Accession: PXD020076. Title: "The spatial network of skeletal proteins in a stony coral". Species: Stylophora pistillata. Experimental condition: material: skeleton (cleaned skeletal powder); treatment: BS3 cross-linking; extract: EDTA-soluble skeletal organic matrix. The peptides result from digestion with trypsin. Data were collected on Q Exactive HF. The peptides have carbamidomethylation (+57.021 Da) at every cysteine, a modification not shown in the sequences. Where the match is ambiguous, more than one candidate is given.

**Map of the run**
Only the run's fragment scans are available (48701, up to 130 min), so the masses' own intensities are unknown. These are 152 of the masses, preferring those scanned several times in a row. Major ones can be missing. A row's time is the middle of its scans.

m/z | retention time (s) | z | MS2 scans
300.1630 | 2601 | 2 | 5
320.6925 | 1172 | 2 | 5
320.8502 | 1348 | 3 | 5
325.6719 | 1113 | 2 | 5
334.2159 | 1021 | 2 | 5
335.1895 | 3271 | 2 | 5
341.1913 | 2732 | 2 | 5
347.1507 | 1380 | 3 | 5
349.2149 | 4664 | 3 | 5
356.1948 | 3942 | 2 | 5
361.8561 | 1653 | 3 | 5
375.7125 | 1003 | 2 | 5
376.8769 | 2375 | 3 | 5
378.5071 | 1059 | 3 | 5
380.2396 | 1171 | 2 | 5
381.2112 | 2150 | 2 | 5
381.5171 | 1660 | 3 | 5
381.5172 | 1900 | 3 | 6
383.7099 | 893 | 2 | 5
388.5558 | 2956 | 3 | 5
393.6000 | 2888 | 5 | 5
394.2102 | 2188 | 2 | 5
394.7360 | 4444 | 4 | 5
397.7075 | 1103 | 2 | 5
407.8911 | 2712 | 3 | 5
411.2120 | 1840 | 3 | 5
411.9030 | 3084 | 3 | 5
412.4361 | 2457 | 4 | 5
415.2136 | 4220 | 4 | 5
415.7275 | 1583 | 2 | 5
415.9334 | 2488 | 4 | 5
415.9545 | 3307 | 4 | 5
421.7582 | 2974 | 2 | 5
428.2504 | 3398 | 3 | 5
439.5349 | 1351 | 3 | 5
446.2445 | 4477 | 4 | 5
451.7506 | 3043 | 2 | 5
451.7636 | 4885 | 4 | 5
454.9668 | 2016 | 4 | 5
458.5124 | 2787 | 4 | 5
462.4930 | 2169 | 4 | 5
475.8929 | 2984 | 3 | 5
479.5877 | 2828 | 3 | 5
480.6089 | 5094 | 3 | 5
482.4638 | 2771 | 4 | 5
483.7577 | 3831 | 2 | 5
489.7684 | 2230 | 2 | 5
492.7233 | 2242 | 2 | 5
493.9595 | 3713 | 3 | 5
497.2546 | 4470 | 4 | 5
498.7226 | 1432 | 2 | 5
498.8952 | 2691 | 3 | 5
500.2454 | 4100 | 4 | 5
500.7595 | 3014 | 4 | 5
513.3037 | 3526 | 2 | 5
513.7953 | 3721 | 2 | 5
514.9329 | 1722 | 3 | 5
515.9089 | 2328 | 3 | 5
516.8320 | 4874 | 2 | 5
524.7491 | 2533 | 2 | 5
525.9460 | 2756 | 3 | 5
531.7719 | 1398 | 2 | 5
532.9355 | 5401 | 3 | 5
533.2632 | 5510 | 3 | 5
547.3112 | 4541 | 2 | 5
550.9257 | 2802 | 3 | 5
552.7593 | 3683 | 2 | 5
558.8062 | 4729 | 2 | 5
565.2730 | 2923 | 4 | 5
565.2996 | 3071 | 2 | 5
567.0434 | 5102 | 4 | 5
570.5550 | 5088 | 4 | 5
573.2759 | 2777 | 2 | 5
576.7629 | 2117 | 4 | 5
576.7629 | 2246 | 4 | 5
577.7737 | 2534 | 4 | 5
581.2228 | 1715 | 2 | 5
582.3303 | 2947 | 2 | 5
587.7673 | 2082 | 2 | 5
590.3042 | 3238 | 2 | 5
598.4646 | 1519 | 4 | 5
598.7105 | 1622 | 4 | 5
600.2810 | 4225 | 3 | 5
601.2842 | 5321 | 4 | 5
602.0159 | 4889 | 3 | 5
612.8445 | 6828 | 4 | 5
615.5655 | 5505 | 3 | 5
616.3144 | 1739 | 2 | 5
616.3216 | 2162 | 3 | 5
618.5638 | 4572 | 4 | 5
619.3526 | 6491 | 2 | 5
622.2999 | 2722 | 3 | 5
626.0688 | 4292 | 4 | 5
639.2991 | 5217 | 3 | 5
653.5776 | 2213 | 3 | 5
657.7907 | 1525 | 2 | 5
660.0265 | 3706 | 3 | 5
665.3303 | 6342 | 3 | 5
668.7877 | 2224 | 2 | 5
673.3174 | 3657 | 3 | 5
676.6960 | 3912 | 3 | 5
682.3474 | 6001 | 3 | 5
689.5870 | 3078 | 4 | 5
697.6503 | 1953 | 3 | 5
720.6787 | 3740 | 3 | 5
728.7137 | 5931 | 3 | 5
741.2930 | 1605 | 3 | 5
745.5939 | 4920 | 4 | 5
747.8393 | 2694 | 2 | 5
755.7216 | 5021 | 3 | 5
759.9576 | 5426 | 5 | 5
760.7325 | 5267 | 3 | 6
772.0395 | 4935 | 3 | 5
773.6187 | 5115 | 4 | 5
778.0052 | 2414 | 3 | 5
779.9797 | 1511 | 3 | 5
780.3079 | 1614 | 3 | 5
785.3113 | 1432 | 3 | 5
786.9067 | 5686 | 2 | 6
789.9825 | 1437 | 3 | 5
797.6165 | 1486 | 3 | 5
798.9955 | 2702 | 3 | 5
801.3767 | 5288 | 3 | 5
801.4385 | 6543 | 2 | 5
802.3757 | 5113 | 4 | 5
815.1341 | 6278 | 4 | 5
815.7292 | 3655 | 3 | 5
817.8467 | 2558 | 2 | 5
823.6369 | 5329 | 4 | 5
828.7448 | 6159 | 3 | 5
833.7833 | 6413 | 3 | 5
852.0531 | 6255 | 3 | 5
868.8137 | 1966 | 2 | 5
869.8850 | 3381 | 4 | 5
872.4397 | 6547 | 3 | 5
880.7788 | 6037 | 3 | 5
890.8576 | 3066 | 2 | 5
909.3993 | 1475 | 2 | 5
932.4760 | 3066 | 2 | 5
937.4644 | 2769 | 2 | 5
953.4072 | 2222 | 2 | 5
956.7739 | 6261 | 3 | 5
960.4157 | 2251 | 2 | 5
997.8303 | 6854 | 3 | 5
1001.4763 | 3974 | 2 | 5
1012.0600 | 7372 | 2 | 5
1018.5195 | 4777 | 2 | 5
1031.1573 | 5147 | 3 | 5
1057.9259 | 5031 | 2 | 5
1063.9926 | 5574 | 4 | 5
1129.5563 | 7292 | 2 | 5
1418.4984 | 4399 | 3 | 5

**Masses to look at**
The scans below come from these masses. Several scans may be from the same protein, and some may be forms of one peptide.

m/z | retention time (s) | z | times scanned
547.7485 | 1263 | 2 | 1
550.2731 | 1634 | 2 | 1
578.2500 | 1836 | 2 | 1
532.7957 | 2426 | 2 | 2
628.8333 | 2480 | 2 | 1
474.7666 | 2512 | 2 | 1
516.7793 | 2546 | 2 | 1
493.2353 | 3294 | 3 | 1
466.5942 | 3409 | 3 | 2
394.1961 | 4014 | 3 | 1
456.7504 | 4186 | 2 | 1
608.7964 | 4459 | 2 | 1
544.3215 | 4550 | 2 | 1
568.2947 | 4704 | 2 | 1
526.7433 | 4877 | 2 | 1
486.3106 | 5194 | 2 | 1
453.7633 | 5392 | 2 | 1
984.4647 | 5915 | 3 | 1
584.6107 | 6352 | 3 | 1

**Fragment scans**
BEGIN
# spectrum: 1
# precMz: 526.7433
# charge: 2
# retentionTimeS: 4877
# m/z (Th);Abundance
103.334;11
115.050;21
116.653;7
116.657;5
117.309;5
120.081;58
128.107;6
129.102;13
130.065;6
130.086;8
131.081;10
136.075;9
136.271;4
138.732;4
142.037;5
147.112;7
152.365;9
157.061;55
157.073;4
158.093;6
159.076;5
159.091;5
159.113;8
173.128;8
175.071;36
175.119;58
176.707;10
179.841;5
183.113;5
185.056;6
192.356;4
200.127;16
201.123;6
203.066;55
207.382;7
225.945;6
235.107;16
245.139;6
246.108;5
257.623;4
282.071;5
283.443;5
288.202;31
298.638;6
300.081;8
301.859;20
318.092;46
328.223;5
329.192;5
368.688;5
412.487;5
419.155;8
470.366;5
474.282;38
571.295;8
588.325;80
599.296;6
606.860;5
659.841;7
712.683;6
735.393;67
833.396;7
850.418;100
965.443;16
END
Putative IDs: {"SDDFNWLR": 0.99}
Annotated peaks: y6 = 850.42 | y4 = 588.33 | y5 = 735.39 | y1 = 175.12 | imm. F = 120.08 | b2 = 203.07 | b3 = 318.09 | y3 = 474.28 | a2 = 175.07 | y2 = 288.20 | y7 = 965.44 | b3-H2O = 300.08 | y4-NH3 = 571.30 | y6-NH3 = 833.40 | b2-H2O = 185.06 | y1-NH3 = 158.09 | imm. W = 159.09

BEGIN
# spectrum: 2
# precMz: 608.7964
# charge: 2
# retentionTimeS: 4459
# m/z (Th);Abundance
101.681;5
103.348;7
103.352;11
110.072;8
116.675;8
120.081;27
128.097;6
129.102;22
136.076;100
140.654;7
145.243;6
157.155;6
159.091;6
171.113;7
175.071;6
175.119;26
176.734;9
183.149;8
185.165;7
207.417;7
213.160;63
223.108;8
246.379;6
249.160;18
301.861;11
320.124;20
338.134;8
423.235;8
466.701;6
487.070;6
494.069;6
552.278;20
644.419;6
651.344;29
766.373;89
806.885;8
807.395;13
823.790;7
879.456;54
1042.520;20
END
Putative IDs: {"SSYLDVETFR": 0.99}
Annotated peaks: imm. Y = 136.08 | y6 = 766.37 | y7 = 879.46 | y5 = 651.34 | imm. F = 120.08 | y1 = 175.12 | b3-H2O = 320.12 | y4 = 552.28 | y8 = 1042.52 | y3 = 423.24 | b3 = 338.13 | b2 = 175.07

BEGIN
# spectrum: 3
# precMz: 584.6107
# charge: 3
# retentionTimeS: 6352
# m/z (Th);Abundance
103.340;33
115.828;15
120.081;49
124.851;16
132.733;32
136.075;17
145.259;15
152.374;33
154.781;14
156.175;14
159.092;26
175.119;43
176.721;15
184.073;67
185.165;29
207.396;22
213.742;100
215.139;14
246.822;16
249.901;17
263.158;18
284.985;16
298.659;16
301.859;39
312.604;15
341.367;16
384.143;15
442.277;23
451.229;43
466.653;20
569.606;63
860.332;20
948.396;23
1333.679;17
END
Putative IDs: no reliable match

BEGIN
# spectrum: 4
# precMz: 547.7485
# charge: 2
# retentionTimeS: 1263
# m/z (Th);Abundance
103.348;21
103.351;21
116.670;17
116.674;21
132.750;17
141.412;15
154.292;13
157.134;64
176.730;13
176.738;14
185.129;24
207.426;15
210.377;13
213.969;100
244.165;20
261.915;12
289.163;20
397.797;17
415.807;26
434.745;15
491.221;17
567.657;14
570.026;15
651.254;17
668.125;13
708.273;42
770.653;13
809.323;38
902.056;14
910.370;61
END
Putative IDs: {"ALTTGCSDGGR": 0.99}
Annotated peaks: a2 = 157.13 | y9 = 910.37 | y7 = 708.27 | y8 = 809.32 | b2 = 185.13 | y3 = 289.16 | y6 = 651.25 | y5 = 491.22

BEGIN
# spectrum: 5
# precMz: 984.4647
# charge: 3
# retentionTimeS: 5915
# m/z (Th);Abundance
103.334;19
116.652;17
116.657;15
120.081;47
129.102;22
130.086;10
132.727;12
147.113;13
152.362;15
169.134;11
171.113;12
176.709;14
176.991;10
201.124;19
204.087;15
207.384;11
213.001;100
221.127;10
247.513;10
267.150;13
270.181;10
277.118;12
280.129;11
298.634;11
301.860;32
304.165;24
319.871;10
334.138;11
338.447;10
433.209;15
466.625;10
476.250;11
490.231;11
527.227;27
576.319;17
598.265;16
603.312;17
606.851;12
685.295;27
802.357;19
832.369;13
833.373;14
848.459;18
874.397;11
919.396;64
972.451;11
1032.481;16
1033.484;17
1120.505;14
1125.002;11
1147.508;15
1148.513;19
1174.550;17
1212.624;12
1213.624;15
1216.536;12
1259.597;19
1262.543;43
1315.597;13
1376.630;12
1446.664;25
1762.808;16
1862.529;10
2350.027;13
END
Putative IDs: {"VGFEGIVGADDKTDVALDDISFSAGCYK isolated at M+2": 0.99}
Annotated peaks: y8 = 919.40 | imm. F = 120.08 | y11 = 1262.54 | y6 = 685.30 | y4 = 527.23 | y13 = 1446.66 | b3 = 304.17 | a2 = 129.10 | y10 isotope = 1148.51 | b6 = 603.31 | y9 isotope = 1033.48 | y5 = 598.27 | y9 = 1032.48 | b4 = 433.21 | y10 = 1147.51 | y7 isotope = 833.37 | y1 = 147.11 | y7 = 832.37 | b5 = 490.23 | internal GFE = 334.14 | y1-NH3 = 130.09 | internal GIV = 270.18

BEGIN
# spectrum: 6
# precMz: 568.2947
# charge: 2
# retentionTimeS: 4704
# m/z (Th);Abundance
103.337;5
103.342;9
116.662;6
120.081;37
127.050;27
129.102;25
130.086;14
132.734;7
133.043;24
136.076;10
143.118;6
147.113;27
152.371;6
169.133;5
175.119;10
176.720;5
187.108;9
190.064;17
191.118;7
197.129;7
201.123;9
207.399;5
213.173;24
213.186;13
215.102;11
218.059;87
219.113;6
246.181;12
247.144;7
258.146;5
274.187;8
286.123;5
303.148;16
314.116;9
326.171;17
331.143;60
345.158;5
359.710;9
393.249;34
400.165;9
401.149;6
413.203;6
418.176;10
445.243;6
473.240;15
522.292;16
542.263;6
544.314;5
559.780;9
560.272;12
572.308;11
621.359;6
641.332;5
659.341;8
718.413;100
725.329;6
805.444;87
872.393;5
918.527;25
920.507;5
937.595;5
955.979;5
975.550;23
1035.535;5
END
Putative IDs: {"CGLSPVQ(deam)FVK": 0.99}
Annotated peaks: y6 = 718.41 | y7 = 805.44 | b2 = 218.06 | b3 = 331.14 | imm. F = 120.08 | y3 = 393.25 | y1 = 147.11 | y8 = 918.53 | y1-H2O = 129.10 | a1 = 133.04 | y9 = 975.55 | a2 = 190.06 | internal PVQ(deam) = 326.17 | y4 = 522.29 | a3 = 303.15 | internal PVQ(deam)F = 473.24 | y1-NH3 = 130.09 | y2 = 246.18 | internal PVQ(deam)FV = 572.31 | b4 = 418.18 | b4-H2O = 400.17 | internal LS = 201.12 | p-NH3^2+ = 559.78 | y6^2+ = 359.71 | internal PV = 197.13 | internal FV = 247.14 | internal SPVQ(deam) = 413.20 | y5 = 621.36 | b7-H2O = 725.33 | internal GLS = 258.15 | b8-H2O = 872.39 | internal PV-CO = 169.13

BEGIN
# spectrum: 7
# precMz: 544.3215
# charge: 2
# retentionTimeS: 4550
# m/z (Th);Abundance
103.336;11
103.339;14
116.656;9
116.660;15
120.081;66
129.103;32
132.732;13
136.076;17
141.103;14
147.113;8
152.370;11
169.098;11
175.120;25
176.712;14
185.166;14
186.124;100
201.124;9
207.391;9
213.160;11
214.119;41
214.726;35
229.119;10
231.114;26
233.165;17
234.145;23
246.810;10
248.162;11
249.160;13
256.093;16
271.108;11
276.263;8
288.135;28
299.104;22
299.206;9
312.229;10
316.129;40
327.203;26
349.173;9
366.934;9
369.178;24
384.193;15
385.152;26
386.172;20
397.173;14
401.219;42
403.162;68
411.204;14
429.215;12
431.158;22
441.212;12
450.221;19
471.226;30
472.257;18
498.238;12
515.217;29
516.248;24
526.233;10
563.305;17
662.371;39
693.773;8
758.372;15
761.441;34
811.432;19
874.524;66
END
Putative IDs: {"NVLVVLTDSK": 0.99}
Annotated peaks: a2 = 186.12 | y8 = 874.52 | b2 = 214.12 | y6 = 662.37 | y7 = 761.44 | y1-H2O = 129.10 | b3 = 327.20 | y2 = 234.15 | y4 = 450.22 | y5 = 563.31 | internal VLV = 312.23 | y3 = 349.17 | a3 = 299.21 | y1 = 147.11

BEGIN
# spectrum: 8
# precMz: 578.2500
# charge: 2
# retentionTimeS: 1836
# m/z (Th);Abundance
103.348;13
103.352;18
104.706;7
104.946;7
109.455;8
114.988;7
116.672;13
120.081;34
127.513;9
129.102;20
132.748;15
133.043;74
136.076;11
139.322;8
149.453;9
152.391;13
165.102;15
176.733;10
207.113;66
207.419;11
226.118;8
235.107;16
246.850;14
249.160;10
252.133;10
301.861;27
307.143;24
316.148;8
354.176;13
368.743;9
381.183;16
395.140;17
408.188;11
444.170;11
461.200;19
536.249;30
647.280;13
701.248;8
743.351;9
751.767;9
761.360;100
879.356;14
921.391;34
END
Putative IDs: {"SFCPQGATCK": 0.85}
Annotated peaks: y7 = 761.36 | imm. C(cam) = 133.04 | a2 = 207.11 | imm. F = 120.08 | y8 = 921.39 | y5 = 536.25 | y2 = 307.14 | y1-H2O = 129.10 | y8^2+ = 461.20 | b3 = 395.14 | y7^2+ = 381.18 | b2 = 235.11 | internal PQGA = 354.18 | y6-NH3 = 647.28 | y3 = 408.19 | y7-H2O = 743.35 | internal PQ = 226.12

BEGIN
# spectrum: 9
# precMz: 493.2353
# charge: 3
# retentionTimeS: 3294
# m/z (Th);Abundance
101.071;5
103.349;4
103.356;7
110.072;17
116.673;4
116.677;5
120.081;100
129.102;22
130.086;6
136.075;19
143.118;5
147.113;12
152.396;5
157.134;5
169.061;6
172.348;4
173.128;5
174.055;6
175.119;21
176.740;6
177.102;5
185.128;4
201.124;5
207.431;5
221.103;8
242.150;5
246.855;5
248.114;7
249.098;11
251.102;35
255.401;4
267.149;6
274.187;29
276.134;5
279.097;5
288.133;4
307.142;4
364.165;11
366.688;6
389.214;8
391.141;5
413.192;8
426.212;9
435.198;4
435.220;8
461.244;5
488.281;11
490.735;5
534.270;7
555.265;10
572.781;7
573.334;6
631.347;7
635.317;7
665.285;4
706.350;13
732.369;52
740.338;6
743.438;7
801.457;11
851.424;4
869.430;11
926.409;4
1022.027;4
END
Putative IDs: {"EGFFQHPTVAGCK": 0.99}
Annotated peaks: imm. F = 120.08 | y7 = 732.37 | y1-H2O = 129.10 | imm. H = 110.07 | y1 = 147.11 | y8 = 869.43 | y3 = 364.17 | y8-H2O^2+ = 426.21 | internal FQH = 413.19 | y8^2+ = 435.22 | y6 = 635.32 | y10^2+ = 572.78 | y5 = 534.27 | y1-NH3 = 130.09 | b2-H2O = 169.06 | y7^2+ = 366.69 | internal FQ = 276.13 | imm. Q = 101.07 | internal TV-CO = 173.13 | internal TV = 201.12 | y9-NH3^2+ = 490.74 | y2 = 307.14 | y4 = 435.20 | y8-H2O = 851.42 | b8-H2O = 926.41

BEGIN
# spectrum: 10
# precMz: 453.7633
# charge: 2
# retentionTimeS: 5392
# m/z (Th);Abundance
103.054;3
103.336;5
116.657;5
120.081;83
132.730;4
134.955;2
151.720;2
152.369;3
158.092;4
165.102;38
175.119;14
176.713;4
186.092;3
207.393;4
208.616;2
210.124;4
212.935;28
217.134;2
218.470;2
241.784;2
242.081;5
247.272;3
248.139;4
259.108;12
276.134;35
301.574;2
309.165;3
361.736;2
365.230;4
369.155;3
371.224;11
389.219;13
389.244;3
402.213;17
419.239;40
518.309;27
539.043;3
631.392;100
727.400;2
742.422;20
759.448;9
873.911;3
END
Putative IDs: {"FQLVPFR": 0.90}
Annotated peaks: y5 = 631.39 | imm. F = 120.08 | y3 = 419.24 | b2 = 276.13 | y4 = 518.31 | y6-NH3 = 742.42 | y3-NH3 = 402.21 | y1 = 175.12 | b3 = 389.22 | b2-NH3 = 259.11 | y6 = 759.45 | a2 = 248.14 | y1-NH3 = 158.09

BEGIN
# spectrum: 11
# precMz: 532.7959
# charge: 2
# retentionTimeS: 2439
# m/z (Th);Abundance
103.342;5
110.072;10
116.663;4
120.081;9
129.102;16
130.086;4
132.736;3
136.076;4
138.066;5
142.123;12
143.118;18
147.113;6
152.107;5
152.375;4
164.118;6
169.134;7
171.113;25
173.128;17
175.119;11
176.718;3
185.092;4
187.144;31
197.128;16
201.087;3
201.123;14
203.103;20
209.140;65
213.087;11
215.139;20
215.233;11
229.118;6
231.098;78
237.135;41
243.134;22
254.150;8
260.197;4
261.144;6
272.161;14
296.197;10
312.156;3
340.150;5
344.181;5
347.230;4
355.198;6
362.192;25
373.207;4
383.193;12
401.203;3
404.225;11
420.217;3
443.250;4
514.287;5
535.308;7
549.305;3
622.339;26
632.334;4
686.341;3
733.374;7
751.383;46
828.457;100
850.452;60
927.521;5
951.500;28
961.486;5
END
Putative IDs: {"LTVESSTSIK": 0.99}
Annotated peaks: y8 = 850.45 | y7 = 751.38 | a2 = 187.14 | y9 = 951.50 | y6 = 622.34 | b2 = 215.14 | b2-H2O = 197.13 | y1-H2O = 129.10 | b3-H2O = 296.20 | y5 = 535.31 | y7-H2O = 733.37 | y1 = 147.11 | y1-NH3 = 130.09 | y3 = 347.23 | y2 = 260.20 | b4 = 443.25
Probable co-eluting peptide: HVPVLDTGAR [z=2] - y1 = 175.12 | b2 = 237.14 | y4 = 404.23 | y6 = 632.33 | y8 = 828.46 | y9 = 927.52

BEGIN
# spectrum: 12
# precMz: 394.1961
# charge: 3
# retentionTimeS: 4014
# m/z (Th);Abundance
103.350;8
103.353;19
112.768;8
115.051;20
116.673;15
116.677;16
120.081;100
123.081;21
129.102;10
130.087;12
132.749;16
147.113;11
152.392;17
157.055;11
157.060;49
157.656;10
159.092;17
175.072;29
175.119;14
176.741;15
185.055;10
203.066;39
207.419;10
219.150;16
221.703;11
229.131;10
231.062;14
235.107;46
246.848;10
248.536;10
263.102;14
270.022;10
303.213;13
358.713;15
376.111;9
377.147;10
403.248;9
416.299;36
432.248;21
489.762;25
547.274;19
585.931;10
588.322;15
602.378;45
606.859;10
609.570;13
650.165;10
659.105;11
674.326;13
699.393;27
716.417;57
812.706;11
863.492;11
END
Relative to scan 1, this peptide measures about 128.09 Da heavier. The peaks in common include scan 1's b2. Shifted by that mass: that scan's y1 to 303.21 (y2 here), y2 to 416.30 (y3 here), y3 to 602.38 (y4 here), y4 to 716.42 (y5 here), y5 to 863.49 (y6 here).
Putative IDs: {"SDDFNWLRK": 0.99}
Annotated peaks: imm. F = 120.08 | y5 = 716.42 | internal DF-CO = 235.11 | y4 = 602.38 | b2 = 203.07 | y3 = 416.30 | a2 = 175.07 | y5-NH3 = 699.39 | y7^2+ = 489.76 | y6^2+ = 432.25 | y8^2+ = 547.27 | imm. W = 159.09 | y5^2+ = 358.71 | internal DF = 263.10 | internal DD = 231.06 | y2 = 303.21 | y1-NH3 = 130.09 | y1 = 147.11 | y6 = 863.49 | internal DFN = 377.15 | y1-H2O = 129.10 | b2-H2O = 185.06

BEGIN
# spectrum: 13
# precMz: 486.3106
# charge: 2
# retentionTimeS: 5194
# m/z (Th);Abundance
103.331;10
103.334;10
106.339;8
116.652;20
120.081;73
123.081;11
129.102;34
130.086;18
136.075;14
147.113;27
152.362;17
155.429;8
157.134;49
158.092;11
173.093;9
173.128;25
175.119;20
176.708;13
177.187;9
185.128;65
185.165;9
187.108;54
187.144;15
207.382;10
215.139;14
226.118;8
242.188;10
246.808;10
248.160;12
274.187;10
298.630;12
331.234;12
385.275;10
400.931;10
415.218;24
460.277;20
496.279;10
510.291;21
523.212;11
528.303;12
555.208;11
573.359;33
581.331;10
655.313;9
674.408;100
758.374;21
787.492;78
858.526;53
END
Putative IDs: {"LAITIEALK": 0.99}
Annotated peaks: y6 = 674.41 | y7 = 787.49 | b2 = 185.13 | y8 = 858.53 | a2 = 157.13 | y1-H2O = 129.10 | y5 = 573.36 | y1 = 147.11 | internal TIEA = 415.22 | y4 = 460.28 | y1-NH3 = 130.09 | internal IT-CO = 187.14 | internal IT = 215.14 | y3 = 331.23 | y2-H2O = 242.19

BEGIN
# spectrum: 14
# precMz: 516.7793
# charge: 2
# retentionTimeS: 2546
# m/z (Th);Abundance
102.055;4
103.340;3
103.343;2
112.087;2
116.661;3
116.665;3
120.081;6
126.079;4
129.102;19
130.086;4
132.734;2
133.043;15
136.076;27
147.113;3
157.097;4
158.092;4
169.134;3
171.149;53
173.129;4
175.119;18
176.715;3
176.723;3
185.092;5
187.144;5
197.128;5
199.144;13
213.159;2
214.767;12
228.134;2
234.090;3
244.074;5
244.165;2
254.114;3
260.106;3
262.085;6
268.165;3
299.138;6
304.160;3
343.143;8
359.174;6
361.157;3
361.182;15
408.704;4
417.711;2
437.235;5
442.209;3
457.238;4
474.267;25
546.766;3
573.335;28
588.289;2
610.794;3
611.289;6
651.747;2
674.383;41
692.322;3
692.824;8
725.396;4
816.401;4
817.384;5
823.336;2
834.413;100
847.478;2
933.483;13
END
Putative IDs: {"VVCTVIGER": 0.99}
Annotated peaks: y7 = 834.41 | a2 = 171.15 | y6 = 674.38 | y5 = 573.34 | y4 = 474.27 | y1 = 175.12 | y3 = 361.18 | imm. C(cam) = 133.04 | b2 = 199.14 | y8 = 933.48 | internal VCT-H2O = 343.14 | internal CT = 262.09 | b3 = 359.17 | y7-NH3 = 817.38 | internal CT-H2O = 244.07 | y7-H2O = 816.40 | imm. E = 102.06 | y7-H2O^2+ = 408.70 | y1-NH3 = 158.09 | y4-NH3 = 457.24 | internal VCT = 361.16 | b4-H2O = 442.21 | internal VC = 260.11 | internal CT-CO = 234.09 | y2 = 304.16 | y7^2+ = 417.71 | internal VI = 213.16 | imm. R-NH3 = 112.09

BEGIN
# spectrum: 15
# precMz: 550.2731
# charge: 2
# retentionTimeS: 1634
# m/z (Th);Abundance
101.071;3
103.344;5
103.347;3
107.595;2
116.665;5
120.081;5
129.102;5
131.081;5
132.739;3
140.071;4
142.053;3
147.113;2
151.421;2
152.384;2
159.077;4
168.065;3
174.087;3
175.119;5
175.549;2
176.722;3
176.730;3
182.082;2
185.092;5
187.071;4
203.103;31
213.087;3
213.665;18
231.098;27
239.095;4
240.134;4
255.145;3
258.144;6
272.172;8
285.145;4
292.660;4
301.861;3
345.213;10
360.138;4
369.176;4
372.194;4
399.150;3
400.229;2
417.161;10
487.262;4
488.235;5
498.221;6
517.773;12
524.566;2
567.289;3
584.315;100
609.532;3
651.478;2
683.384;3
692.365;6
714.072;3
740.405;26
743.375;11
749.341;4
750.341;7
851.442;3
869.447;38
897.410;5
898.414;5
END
Putative IDs: {"TEEGVPSQPR": 0.99}
Annotated peaks: y5 = 584.32 | y8 = 869.45 | a2 = 203.10 | b2 = 231.10 | y7 = 740.41 | b4 = 417.16 | y2 = 272.17 | b5-H2O = 498.22 | internal PS = 185.09 | y1 = 175.12 | internal EG = 187.07 | internal EG-CO = 159.08 | y5^2+ = 292.66 | b3 = 360.14 | y4 = 487.26 | y2-NH3 = 255.15 | y6 = 683.38 | y8-H2O = 851.44 | b2-H2O = 213.09 | b4-H2O = 399.15 | y5-NH3 = 567.29 | imm. Q = 101.07 | y3 = 400.23

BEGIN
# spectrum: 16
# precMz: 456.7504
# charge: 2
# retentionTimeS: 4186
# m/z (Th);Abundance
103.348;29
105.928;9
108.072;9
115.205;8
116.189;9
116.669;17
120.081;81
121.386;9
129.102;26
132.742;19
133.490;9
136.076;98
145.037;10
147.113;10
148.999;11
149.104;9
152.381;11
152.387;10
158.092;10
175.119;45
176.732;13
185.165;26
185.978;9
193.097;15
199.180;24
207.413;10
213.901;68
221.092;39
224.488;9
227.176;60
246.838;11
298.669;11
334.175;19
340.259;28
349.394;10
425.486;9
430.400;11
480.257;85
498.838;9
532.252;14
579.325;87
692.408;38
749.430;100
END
Putative IDs: {"YGLVTFGR": 0.98}
Annotated peaks: y7 = 749.43 | imm. Y = 136.08 | y5 = 579.33 | y4 = 480.26 | imm. F = 120.08 | y1 = 175.12 | b2 = 221.09 | y6 = 692.41 | b3 = 334.18 | a2 = 193.10 | y1-NH3 = 158.09

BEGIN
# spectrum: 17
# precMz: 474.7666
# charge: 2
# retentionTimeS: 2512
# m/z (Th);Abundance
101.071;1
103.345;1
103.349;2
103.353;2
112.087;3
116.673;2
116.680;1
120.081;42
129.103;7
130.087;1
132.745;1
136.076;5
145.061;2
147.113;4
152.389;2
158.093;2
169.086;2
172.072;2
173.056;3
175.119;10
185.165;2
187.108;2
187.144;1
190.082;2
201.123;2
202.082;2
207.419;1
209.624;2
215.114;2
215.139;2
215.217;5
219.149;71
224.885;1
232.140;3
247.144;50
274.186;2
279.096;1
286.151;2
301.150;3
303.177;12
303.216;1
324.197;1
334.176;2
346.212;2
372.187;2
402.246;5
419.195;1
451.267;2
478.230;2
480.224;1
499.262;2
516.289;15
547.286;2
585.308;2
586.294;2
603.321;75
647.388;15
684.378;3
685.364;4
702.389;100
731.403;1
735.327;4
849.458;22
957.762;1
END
Putative IDs: {"VFVSNVAGR": 0.99}
Annotated peaks: y7 = 702.39 | y6 = 603.32 | a2 = 219.15 | b2 = 247.14 | imm. F = 120.08 | y8 = 849.46 | y5 = 516.29 | y3 = 303.18 | y1 = 175.12 | y4 = 402.25 | y7-NH3 = 685.36 | y7-H2O = 684.38 | y2 = 232.14 | imm. R-NH3 = 112.09 | internal VSN = 301.15 | internal SNVA = 372.19 | internal VS = 187.11 | y6-NH3 = 586.29 | internal FVS = 334.18 | internal SN = 202.08 | y2-NH3 = 215.11 | b3 = 346.21 | y5-NH3 = 499.26 | y1-NH3 = 158.09 | b5 = 547.29 | y3-NH3 = 286.15 | y6-H2O = 585.31

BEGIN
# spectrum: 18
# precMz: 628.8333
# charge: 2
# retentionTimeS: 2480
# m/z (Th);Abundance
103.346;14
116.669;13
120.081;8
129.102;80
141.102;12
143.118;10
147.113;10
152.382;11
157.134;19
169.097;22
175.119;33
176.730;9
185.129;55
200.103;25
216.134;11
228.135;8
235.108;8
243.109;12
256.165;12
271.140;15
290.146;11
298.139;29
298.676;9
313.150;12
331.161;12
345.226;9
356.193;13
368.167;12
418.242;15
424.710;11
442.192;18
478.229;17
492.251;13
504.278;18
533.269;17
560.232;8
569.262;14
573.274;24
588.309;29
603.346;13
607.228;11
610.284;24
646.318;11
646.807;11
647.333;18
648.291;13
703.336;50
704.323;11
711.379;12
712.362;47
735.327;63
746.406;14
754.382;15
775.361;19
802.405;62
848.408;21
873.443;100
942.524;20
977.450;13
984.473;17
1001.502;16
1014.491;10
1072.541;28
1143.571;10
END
Putative IDs: {"LAAQAVDNEGIR": 0.99}
Annotated peaks: y8 = 873.44 | y7 = 802.41 | b2 = 185.13 | y6 = 703.34 | y1 = 175.12 | y5 = 588.31 | y10 = 1072.54 | a2 = 157.13 | y9-NH3 = 984.47 | y9 = 1001.50 | internal AAQ = 271.14 | y9-H2O^2+ = 492.25 | b3 = 256.17 | y11 = 1143.57 | y3 = 345.23

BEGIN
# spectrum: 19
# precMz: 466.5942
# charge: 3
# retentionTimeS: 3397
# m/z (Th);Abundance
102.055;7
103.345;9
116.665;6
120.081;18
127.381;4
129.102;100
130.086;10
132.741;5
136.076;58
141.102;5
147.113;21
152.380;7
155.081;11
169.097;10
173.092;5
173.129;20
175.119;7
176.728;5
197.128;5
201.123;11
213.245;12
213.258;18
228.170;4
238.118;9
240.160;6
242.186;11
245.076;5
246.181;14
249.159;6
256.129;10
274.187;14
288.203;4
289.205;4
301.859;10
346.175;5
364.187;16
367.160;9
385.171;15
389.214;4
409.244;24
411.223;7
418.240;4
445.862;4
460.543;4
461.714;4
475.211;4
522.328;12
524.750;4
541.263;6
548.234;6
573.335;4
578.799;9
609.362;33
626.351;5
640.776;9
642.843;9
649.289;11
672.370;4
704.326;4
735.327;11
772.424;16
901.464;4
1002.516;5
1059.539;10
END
Putative IDs: {"LKPGTEYSIYVK": 0.99}
Annotated peaks: y1-H2O = 129.10 | imm. Y = 136.08 | y5 = 609.36 | y3 = 409.24 | y1 = 147.11 | y6 = 772.42 | internal YSI = 364.19 | internal PGTE = 385.17 | y2 = 246.18 | y4 = 522.33 | b2 = 242.19 | y1-NH3 = 130.09 | y9 = 1059.54 | internal PGT = 256.13 | internal PGT-H2O = 238.12 | y10^2+ = 578.80 | y11^2+ = 642.84 | imm. E = 102.06 | internal PGTEY = 548.23 | b5^2+ = 249.16 | internal YSI-H2O = 346.18 | y8 = 1002.52 | b6 = 626.35 | y2-H2O = 228.17 | y7 = 901.46

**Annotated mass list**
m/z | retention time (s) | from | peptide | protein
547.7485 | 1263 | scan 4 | ALTTGCSDGGR | MALRD1
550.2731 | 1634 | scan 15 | TEEGVPSQPR | Ptprq
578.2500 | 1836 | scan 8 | SFCPQGATCK | MALRD1
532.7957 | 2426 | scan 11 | LTVESSTSIK | Ptprq
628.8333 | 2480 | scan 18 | LAAQAVDNEGIR | Col6a4
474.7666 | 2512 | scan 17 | VFVSNVAGR | NCAM2
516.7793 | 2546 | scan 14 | VVCTVIGER | NCAM2
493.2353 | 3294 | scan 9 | EGFFQHPTVAGCK | MALRD1
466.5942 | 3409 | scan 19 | LKPGTEYSIYVK | Ptprq
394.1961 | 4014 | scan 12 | SDDFNWLRK | MALRD1
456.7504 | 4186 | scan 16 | YGLVTFGR | Col6a4
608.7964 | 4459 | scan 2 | SSYLDVETFR | NCAM2
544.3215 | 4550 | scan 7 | NVLVVLTDSK | Col6a4
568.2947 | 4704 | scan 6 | CGLSPVQ(deam)FVK | MALRD1
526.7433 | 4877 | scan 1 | SDDFNWLR | MALRD1
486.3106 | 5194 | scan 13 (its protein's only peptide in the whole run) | LAITIEALK | Cuzd1 (rests on one peptide)
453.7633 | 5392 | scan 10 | FQLVPFR | NCAM2
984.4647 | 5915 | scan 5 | VGFEGIVGADDKTDVALDDISFSAGCYK isolated at M+2 | MALRD1
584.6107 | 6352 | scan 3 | unlabelled | -

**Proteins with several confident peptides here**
- Scans 1, 4, 5, 6, 8, 9 and 12: 7 peptides of MAM and LDL-receptor class A domain-containing protein 1 (MALRD1, A0A2B4S394). These scans cover residues 8056-8064, 8174-8201, 8811-8834, 9250-9259 and 9345-9354 of its 9565 residues.
- Scans 2, 10, 14 and 17: 4 peptides of Neural cell adhesion molecule 2 (NCAM2, A0A2B4S6C7). These scans cover residues 49-57, 494-502, 555-564 and 744-750 of its 887 residues.
- Scans 7, 16 and 18: 3 peptides of Collagen alpha-4(VI) chain (Col6a4, A0A2B4S7W0). These scans cover residues 1268-1277, 4798-4809 and 8214-8221 of its 9852 residues.
- Scans 11, 15 and 19: 3 peptides of Phosphatidylinositol phosphatase PTPRQ (Ptprq, A0A2B4RK02). These scans cover residues 13-22, 451-460 and 526-537 of its 926 residues.